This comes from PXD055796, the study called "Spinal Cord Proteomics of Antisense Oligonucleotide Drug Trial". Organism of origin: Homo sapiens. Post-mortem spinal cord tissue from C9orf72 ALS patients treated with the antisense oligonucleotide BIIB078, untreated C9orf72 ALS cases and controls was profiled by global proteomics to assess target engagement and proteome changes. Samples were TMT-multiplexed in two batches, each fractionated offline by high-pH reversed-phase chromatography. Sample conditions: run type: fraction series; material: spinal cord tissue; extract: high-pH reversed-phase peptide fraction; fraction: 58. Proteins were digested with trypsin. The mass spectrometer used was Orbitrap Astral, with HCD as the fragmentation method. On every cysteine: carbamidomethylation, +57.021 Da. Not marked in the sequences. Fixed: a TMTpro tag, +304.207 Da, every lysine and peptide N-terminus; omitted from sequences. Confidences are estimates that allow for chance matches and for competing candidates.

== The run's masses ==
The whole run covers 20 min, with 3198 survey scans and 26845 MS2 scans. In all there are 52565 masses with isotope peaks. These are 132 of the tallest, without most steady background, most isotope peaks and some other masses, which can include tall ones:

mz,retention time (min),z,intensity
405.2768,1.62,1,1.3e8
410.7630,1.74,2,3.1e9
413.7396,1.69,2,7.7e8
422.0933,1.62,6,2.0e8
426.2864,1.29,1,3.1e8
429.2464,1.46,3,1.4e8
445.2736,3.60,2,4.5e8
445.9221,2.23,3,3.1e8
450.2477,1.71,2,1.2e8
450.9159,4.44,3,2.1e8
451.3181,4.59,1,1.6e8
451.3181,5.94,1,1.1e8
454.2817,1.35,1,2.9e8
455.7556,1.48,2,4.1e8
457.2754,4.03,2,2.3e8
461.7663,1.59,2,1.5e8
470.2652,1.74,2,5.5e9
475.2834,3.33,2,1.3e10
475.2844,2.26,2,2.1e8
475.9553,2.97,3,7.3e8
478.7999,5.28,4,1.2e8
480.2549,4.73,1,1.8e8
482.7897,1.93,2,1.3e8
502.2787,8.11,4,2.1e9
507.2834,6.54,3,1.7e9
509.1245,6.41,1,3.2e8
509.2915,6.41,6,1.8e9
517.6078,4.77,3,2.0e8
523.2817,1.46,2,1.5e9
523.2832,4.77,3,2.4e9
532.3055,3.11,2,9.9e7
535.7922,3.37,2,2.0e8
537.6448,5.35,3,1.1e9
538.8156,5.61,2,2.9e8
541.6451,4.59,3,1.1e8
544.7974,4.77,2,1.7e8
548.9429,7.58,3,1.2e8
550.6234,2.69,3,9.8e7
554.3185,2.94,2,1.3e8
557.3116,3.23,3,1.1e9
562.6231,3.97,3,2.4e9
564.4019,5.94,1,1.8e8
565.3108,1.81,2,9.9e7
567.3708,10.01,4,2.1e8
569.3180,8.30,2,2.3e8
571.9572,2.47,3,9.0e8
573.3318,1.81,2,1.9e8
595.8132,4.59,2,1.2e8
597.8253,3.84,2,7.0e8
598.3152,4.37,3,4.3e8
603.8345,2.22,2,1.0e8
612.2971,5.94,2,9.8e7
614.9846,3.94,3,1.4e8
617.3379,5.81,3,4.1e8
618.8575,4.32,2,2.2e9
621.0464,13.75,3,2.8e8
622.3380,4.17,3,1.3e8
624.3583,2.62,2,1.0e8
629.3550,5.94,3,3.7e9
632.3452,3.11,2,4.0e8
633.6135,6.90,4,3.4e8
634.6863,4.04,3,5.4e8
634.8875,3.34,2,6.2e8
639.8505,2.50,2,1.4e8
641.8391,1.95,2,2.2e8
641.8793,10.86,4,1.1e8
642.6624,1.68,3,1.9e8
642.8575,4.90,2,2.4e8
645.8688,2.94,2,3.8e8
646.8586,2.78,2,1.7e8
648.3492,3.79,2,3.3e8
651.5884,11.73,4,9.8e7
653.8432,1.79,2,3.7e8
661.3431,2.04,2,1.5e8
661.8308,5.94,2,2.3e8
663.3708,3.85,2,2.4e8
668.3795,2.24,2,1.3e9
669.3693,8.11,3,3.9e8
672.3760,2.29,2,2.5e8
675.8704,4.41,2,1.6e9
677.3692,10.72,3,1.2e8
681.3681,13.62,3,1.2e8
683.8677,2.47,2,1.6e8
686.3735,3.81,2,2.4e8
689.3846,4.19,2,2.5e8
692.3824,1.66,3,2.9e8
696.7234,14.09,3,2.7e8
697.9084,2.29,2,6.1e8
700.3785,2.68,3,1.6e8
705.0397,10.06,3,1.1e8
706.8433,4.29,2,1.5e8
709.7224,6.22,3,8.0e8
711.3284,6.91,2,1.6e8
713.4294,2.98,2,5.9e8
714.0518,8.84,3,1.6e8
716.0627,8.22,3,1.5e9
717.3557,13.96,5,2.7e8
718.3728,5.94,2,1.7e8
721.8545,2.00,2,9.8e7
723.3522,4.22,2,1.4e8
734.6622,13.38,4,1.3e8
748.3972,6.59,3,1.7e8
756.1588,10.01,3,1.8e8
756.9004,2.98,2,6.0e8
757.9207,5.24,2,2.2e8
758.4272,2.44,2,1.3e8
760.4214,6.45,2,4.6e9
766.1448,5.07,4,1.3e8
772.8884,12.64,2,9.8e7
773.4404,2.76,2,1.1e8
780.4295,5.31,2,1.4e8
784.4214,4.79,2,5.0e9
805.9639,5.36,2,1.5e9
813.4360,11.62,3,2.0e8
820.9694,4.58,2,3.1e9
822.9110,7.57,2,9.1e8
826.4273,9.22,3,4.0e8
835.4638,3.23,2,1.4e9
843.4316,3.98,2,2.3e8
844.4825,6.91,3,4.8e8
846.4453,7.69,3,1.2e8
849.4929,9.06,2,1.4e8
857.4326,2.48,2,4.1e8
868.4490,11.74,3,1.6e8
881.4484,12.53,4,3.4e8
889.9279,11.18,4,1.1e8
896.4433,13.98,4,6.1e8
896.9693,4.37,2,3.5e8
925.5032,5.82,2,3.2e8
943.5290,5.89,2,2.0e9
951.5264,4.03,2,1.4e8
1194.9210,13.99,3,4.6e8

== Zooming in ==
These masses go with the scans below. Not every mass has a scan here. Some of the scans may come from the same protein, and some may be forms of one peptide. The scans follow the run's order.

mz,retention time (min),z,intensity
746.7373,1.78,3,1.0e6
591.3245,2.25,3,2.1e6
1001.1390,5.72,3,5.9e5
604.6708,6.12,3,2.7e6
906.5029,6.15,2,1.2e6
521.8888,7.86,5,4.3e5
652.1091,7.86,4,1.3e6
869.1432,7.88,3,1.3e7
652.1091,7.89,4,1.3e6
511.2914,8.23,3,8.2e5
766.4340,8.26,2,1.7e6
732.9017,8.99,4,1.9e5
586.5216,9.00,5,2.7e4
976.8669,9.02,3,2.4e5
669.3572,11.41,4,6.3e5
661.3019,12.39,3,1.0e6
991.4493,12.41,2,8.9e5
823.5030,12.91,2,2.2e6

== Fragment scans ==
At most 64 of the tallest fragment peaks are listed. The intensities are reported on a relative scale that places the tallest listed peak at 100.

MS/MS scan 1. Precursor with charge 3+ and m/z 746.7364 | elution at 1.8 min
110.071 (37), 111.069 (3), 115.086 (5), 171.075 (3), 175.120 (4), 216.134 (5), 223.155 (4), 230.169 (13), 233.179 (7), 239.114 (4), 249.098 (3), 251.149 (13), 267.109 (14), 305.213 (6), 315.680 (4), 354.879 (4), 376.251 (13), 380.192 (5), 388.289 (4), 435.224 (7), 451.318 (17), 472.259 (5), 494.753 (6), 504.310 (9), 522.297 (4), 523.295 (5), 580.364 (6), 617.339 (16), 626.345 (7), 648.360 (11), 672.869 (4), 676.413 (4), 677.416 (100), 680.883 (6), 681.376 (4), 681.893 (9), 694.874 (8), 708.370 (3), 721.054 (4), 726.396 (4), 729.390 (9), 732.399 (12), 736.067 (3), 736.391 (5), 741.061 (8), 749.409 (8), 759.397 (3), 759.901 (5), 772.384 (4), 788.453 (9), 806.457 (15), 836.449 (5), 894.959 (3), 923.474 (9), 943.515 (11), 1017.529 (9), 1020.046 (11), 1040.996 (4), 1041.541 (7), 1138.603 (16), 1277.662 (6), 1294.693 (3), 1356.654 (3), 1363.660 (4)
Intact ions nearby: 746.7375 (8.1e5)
Proposed peptide: AQGSTSSTRLHEPEK selected as M+2
Match probability: 0.90
Could also be: none close
Source protein: Tyrosine-protein phosphatase non-receptor type substrate 1 (SIRPA, P78324)
Fragment assignments: 110.071 imm(H) | 223.155 int LH-CO | 239.114 int HE-CO | 249.098 int HE-H2O | 251.149 int LH | 267.109 int HE | 305.213 whole tag | 376.251 b1 | 380.192 int LHE | 451.318 y1 | 472.259 y5++ | 504.310 b2 | 580.364 y2 | 648.360 b4 | 677.416 y3 | 749.409 b5 | 788.453 y4-H2O | 806.457 y4 | 836.449 b6 | 923.474 b7 | 943.515 y5

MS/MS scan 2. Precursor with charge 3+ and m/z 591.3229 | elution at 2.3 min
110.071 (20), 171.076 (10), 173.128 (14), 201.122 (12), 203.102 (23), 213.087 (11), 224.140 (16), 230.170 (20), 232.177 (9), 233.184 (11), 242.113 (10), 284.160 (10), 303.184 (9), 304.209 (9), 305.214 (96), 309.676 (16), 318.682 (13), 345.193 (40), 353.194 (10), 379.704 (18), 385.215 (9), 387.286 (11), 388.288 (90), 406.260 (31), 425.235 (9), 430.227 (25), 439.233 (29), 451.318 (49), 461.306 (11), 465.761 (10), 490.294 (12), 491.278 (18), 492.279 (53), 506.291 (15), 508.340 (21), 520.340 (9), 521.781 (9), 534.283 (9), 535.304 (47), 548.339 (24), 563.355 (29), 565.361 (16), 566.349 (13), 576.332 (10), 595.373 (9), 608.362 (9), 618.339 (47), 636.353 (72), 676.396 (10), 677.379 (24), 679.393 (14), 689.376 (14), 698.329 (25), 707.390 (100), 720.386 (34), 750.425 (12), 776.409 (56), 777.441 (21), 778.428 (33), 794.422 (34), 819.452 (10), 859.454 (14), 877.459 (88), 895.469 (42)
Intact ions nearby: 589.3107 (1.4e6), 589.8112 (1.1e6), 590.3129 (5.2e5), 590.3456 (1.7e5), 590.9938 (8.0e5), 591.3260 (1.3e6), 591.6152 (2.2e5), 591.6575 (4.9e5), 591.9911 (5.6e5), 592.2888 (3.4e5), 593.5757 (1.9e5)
Proposed peptide: TETASTVTEN(-17.03)K
Match probability: 0.50
Could also be: none close
Source protein: Tyrosine-protein phosphatase non-receptor type substrate 1 (SIRPA, P78324), if the peptide is right
Fragment assignments: 173.128 int TV-CO | 201.122 int TV | 305.214 whole tag | 406.260 b1 | 451.318 y1 | 535.304 b2 | 548.339 y2 | 608.362 a3 | 618.339 b3-H2O | 636.353 b3 | 677.379 y3 | 679.393 a4 | 689.376 b4-H2O | 707.390 b4 | 776.409 b5-H2O | 778.428 y4 | 794.422 b5 | 877.459 b6-H2O | 895.469 b6

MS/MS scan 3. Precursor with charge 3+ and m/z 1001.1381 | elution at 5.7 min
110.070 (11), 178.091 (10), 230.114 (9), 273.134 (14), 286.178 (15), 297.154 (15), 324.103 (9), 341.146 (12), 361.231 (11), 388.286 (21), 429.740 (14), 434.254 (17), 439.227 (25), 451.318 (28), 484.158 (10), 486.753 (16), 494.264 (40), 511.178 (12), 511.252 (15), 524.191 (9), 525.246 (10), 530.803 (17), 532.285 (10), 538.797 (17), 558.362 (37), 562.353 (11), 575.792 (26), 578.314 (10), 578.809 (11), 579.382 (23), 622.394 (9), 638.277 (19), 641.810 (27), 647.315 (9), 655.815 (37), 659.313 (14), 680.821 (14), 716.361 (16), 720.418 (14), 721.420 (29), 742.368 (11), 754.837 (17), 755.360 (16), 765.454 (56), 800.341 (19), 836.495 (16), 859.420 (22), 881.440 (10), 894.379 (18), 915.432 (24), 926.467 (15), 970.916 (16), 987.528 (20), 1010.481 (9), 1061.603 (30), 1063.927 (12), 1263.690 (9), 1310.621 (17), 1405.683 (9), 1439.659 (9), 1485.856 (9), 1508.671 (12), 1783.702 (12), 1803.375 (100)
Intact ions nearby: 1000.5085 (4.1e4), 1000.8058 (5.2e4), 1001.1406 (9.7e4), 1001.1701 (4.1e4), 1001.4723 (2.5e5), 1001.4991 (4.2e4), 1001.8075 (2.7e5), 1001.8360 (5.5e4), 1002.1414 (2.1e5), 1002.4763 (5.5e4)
Proposed peptide: GPVYHEYCECPEDPQAWQK
Match probability: 0.99
Could also be: none close
Source protein: Protein O-glucosyltransferase 3 (POGLUT3, Q7Z4H8)
Fragment assignments: 110.070 imm(H) | 297.154 int PQA | 341.146 int DPQ | 429.740 b5++ | 451.318 y1 | 494.264 b6++ | 558.362 b3 | 562.353 y2-NH3 | 575.792 b7++ | 579.382 y2 | 638.277 int PEDPQA | 655.815 b8++ | 721.420 b4 | 765.454 y3 | 800.341 b10++ | 836.495 y4 | 970.916 b13++ | 987.528 b6 | 1061.603 y6 | 1310.621 b8 | 1439.659 b9

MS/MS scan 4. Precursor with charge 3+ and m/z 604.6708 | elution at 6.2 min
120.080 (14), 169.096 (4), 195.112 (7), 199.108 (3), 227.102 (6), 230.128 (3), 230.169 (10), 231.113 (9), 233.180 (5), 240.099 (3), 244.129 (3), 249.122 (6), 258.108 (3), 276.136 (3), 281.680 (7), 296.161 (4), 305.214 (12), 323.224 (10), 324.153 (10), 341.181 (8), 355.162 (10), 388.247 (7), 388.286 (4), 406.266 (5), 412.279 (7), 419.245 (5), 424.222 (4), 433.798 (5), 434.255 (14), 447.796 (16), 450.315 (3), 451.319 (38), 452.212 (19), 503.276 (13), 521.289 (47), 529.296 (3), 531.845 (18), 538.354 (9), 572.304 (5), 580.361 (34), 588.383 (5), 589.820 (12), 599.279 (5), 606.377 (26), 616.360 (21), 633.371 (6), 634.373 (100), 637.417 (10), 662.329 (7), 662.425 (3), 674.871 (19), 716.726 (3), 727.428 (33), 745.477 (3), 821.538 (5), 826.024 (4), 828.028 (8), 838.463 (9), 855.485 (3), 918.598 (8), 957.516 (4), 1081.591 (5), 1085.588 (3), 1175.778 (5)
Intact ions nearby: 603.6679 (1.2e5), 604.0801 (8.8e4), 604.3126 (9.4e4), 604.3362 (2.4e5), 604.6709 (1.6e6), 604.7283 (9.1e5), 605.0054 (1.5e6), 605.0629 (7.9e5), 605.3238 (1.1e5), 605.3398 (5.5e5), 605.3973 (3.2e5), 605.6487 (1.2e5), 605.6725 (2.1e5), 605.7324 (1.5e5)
Proposed peptide: ESLPPEQFEK
Match probability: 0.99
Could also be: none close
Source protein: Peroxisomal biogenesis factor 19 (PEX19, P40855)
Fragment assignments: 120.080 imm(F) | 195.112 int PP | 199.108 int PE-CO | 227.102 int PE | 240.099 int EQ-H2O | 258.108 int EQ | 276.136 int QF | 281.680 y2-H2O++ | 305.214 whole tag | 324.153 int PPE | 355.162 int PEQ | 406.266 a1 | 419.245 y4-H2O++ | 434.255 b1 | 451.319 y1 | 452.212 int PPEQ | 503.276 b2-H2O | 521.289 b2 | 580.361 y2 | 589.820 y7++ | 599.279 int PPEQF | 606.377 a3 | 616.360 b3-H2O | 634.373 b3 | 727.428 y3 | 838.463 y4-NH3 | 855.485 y4 | 957.516 b6 | 1081.591 y6 | 1085.588 b7

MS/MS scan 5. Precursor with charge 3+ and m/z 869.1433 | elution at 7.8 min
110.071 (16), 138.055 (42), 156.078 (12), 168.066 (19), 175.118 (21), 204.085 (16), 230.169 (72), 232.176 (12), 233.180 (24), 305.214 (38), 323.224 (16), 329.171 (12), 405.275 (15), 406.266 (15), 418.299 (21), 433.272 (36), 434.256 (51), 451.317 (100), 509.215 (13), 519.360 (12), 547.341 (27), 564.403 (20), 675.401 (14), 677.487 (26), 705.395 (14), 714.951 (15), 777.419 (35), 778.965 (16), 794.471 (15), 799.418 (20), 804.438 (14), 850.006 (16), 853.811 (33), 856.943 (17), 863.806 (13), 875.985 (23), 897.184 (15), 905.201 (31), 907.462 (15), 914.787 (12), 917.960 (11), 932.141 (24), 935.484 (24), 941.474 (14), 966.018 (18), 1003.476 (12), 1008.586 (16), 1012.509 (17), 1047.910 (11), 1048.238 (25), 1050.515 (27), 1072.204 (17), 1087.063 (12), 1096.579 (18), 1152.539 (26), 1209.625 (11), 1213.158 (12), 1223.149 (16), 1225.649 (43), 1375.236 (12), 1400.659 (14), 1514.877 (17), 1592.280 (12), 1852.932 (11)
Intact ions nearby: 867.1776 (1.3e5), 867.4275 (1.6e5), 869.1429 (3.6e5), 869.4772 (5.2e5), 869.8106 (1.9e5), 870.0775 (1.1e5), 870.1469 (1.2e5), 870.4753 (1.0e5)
Proposed peptide: ELQEMDKDDESLIK
Match probability: 0.99
Could also be: none close
Source protein: Rho GDP-dissociation inhibitor 2 (ARHGDIB, P52566)
Fragment assignments: 305.214 whole tag | 406.266 a1 | 434.256 b1 | 451.317 y1 | 547.341 b2 | 564.403 y2 | 675.401 b3 | 677.487 y3 | 799.418 b8++ | 804.438 b4 | 856.943 b9++ | 935.484 b5 | 966.018 y11++ | 1008.586 y6 | 1012.509 b12-H2O++ | 1050.515 b6

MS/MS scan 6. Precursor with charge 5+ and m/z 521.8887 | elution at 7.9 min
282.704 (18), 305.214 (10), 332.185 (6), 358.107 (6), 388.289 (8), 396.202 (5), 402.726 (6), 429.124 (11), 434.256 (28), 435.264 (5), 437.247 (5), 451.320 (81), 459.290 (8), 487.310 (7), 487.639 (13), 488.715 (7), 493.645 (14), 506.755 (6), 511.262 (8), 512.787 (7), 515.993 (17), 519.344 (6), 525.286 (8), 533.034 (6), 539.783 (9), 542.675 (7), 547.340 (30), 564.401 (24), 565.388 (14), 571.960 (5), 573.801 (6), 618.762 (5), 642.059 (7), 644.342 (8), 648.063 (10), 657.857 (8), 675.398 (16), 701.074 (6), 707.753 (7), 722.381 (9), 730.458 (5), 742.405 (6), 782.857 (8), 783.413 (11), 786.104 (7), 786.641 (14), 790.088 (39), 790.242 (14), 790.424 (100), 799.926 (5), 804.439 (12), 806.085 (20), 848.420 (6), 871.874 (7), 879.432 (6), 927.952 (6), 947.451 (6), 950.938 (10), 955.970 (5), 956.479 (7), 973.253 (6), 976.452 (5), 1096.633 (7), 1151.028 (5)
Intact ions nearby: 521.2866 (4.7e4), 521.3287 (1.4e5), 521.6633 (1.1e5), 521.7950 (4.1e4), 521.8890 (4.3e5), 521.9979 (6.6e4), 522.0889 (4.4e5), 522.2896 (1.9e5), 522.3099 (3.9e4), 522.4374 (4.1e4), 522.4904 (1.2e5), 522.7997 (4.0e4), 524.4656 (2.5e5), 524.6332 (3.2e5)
Same neutral mass as scan 5, at another charge and at about the same time. Shared peaks include that scan's b1, b2, b3, b4, y1 and y2.
Proposed peptide: ELQEMDKDDESLIK
Match probability: 0.90
Could also be: none close
Source protein: Rho GDP-dissociation inhibitor 2 (ARHGDIB, P52566)
Fragment assignments: 282.704 y2++ | 305.214 whole tag | 434.256 b1 | 451.320 y1 | 519.344 a2 | 547.340 b2 | 564.401 y2 | 644.342 y11+++ | 675.398 b3 | 804.439 b4 | 848.420 b9-NH3++ | 955.970 b11-H2O++ | 956.479 b11-H2O++ iso1

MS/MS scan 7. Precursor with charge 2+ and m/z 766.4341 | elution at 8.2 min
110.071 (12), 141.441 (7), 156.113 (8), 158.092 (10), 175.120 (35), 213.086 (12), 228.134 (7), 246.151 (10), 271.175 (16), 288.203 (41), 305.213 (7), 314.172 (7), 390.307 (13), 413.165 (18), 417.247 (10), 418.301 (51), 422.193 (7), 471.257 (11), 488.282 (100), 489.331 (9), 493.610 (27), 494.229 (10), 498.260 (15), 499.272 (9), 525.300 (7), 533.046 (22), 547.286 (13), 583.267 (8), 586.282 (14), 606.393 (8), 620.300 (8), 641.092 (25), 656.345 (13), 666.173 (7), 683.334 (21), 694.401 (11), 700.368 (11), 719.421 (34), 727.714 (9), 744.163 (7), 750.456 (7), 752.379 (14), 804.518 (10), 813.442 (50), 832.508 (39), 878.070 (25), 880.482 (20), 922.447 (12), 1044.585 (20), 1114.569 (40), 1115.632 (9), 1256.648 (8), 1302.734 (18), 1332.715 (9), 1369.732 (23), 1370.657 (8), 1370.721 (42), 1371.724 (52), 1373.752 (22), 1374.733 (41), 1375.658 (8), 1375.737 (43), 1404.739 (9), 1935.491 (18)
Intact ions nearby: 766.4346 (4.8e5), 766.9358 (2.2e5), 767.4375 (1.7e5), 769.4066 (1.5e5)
Proposed peptide: LATELPDAELR
Match probability: 0.99
Could also be: none close
Source protein: Cullin-5 (CUL5, Q93034)
Fragment assignments: 158.092 y1-NH3 | 175.120 y1 | 213.086 int PD | 271.175 y2-NH3 | 288.203 y2 | 305.213 whole tag | 314.172 int AEL | 390.307 a1 | 413.165 int PDAE | 417.247 y3 | 418.301 b1 | 471.257 y4-NH3 | 488.282 y4 | 489.331 b2 | 586.282 y5-NH3 | 683.334 y6-NH3 | 700.368 y6 | 719.421 b4 | 804.518 a5 | 813.442 y7 | 832.508 b5 | 1044.585 b7 | 1114.569 y10 | 1115.632 b8

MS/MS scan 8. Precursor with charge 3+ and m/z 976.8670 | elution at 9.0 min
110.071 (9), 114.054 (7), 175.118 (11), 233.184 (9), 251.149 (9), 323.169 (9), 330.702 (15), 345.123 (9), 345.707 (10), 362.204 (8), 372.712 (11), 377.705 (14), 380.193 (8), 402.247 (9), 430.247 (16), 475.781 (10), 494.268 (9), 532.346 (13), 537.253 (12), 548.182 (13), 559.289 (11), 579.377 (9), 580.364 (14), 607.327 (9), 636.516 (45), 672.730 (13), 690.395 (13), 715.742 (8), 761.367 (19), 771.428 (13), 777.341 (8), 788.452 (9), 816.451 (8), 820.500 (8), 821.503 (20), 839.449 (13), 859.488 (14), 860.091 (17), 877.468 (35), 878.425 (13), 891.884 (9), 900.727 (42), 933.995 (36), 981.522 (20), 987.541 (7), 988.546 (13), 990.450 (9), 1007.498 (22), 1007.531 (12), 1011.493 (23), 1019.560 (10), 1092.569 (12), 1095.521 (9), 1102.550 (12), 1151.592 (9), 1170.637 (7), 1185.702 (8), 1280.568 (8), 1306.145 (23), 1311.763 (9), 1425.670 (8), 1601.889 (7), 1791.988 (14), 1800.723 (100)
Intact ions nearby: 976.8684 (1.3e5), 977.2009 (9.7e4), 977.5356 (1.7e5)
Proposed peptide: LNQQAEELQEIHEIQLQEK
Match probability: 0.90
Could also be: none close
Source protein: Golgin subfamily A member 4 (GOLGA4, Q13439)
Fragment assignments: 110.071 imm(H) | 345.707 y3-H2O++ | 402.247 y4-H2O++ | 532.346 b2 | 580.364 y2 | 771.428 b4-NH3 | 788.452 b4 | 821.503 y4 | 859.488 b5 | 933.995 b13++ | 981.522 b14-H2O++ | 988.546 b6

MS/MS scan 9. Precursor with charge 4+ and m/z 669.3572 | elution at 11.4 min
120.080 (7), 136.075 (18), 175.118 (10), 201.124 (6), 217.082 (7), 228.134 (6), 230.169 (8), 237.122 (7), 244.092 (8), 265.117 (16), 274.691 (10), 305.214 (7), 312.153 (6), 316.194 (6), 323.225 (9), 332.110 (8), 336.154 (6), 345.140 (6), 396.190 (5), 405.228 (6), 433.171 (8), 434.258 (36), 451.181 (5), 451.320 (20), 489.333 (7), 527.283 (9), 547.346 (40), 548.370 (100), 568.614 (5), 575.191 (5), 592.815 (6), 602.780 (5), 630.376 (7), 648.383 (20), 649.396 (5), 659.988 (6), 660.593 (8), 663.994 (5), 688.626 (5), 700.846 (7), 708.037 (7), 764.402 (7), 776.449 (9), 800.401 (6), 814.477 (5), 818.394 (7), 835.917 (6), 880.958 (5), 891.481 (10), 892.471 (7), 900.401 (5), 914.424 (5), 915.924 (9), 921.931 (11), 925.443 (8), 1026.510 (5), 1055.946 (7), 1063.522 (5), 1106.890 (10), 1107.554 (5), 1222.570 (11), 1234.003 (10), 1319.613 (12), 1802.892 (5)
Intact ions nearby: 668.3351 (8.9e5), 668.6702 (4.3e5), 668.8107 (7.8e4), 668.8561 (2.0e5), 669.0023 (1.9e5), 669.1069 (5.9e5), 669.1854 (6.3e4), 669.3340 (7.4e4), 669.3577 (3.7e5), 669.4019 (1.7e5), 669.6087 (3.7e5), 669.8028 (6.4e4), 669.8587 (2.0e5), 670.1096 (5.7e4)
Proposed peptide: EITQDTN(+0.98)DITYADLNLPK selected as M+1
Match probability: 0.65
Could also be: none close
Source protein: Tyrosine-protein phosphatase non-receptor type substrate 1 (SIRPA, P78324), if the peptide is right
Fragment assignments: 136.075 imm(Y) | 217.082 int DT | 228.134 int LN | 237.122 int TY-CO | 244.092 int QD | 265.117 int TY | 274.691 y2++ | 305.214 whole tag | 332.110 int DTN(+0.98) | 336.154 int TYA | 345.140 int TQD | 434.258 b1 | 451.181 int TYAD | 451.320 y1 | 547.346 b2 | 548.370 y2 | 630.376 b3-H2O | 648.383 b3 | 776.449 b4 | 891.481 b5 | 1107.554 b7 | 1222.570 b8

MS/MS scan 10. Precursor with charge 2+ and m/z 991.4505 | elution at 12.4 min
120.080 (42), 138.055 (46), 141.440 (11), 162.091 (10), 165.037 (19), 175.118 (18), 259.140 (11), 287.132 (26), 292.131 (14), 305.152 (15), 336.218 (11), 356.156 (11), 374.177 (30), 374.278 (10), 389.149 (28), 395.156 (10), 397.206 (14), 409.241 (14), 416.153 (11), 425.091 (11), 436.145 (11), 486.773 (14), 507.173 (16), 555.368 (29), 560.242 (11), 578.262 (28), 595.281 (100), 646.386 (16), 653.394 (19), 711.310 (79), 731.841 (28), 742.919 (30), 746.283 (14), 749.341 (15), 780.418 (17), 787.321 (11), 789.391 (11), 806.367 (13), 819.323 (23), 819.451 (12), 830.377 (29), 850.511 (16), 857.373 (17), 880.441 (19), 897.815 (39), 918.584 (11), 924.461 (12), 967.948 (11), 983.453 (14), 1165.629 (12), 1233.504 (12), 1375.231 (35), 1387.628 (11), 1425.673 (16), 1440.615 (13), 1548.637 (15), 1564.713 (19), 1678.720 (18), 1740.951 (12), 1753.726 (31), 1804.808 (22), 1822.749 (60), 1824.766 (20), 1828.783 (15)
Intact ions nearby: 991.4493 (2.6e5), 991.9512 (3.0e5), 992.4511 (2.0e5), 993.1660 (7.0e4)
Proposed peptide: MCDLVSDFDGFSER
Match probability: 0.90
Could also be: none close
Source protein: Adenylosuccinate synthetase isozyme 2 (ADSS2, P30520)
Fragment assignments: 120.080 imm(F) | 175.118 y1 | 287.132 y2-NH3 | 389.149 int CDL | 578.262 y5-NH3 | 595.281 y5 | 711.310 b3 | 857.373 y7 | 1387.628 b9 | 1678.720 b12

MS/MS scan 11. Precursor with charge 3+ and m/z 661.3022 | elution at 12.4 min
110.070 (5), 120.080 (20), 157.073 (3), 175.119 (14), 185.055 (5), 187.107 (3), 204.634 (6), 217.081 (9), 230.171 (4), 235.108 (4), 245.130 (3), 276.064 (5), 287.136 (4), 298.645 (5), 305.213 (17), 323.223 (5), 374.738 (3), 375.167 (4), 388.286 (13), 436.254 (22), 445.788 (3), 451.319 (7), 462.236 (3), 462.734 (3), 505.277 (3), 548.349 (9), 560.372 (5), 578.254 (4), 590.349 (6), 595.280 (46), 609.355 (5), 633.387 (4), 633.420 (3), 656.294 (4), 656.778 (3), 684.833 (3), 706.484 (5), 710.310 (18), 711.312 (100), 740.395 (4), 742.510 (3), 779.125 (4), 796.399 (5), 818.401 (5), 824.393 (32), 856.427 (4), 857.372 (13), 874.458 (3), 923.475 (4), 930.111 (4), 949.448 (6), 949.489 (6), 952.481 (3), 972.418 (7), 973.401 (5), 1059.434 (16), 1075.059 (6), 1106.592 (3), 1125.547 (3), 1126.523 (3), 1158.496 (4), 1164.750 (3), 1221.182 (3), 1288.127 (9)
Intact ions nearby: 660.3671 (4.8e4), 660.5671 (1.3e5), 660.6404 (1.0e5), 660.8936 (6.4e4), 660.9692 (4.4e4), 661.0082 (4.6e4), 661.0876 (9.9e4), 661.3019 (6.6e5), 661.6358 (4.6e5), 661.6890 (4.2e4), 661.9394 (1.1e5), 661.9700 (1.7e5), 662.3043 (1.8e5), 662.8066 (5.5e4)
Same neutral mass as scan 10, at another charge and at about the same time. Recurring here: that scan's b3, y1, y5 and y7.
Proposed peptide: MCDLVSDFDGFSER
Match probability: 0.99
Could also be: none close
Source protein: Adenylosuccinate synthetase isozyme 2 (ADSS2, P30520)
Fragment assignments: 120.080 imm(F) | 175.119 y1 | 187.107 int VS | 217.081 int SE | 235.108 int FS | 276.064 int CD | 287.136 y2-NH3 | 305.213 whole tag | 436.254 b1 | 578.254 y5-NH3 | 595.280 y5 | 710.310 y6 | 711.312 b3 | 796.399 a4 | 824.393 b4 | 857.372 y7 | 923.475 b5 | 972.418 y8 | 1059.434 y9 | 1158.496 y10

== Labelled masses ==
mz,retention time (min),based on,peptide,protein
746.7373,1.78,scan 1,AQGSTSSTRLHEPEK selected as M+2,SIRPA
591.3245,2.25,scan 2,TETASTVTEN(-17.03)K (uncertain),"SIRPA, if the peptide is right"
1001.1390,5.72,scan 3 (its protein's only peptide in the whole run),GPVYHEYCECPEDPQAWQK,POGLUT3 (rests on one peptide)
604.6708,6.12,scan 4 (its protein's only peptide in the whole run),ESLPPEQFEK,PEX19 (rests on one peptide)
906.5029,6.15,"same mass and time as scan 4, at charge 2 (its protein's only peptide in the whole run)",ESLPPEQFEK,PEX19 (rests on one peptide)
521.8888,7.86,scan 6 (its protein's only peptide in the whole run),ELQEMDKDDESLIK,ARHGDIB (rests on one peptide)
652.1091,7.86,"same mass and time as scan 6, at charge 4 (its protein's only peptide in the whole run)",ELQEMDKDDESLIK,ARHGDIB (rests on one peptide)
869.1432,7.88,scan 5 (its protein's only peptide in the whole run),ELQEMDKDDESLIK,ARHGDIB (rests on one peptide)
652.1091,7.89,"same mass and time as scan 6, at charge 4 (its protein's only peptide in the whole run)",ELQEMDKDDESLIK,ARHGDIB (rests on one peptide)
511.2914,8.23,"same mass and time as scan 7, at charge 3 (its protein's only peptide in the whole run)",LATELPDAELR,CUL5 (rests on one peptide)
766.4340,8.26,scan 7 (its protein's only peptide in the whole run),LATELPDAELR,CUL5 (rests on one peptide)
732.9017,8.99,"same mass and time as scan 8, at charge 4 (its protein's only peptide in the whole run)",LNQQAEELQEIHEIQLQEK,GOLGA4 (rests on one peptide)
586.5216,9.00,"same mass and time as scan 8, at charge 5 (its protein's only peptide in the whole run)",LNQQAEELQEIHEIQLQEK,GOLGA4 (rests on one peptide)
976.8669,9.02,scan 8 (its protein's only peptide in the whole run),LNQQAEELQEIHEIQLQEK,GOLGA4 (rests on one peptide)
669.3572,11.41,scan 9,EITQDTN(+0.98)DITYADLNLPK selected as M+1 (uncertain),"SIRPA, if the peptide is right"
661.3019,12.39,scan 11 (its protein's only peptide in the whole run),MCDLVSDFDGFSER,ADSS2 (rests on one peptide)
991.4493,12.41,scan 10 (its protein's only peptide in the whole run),MCDLVSDFDGFSER,ADSS2 (rests on one peptide)
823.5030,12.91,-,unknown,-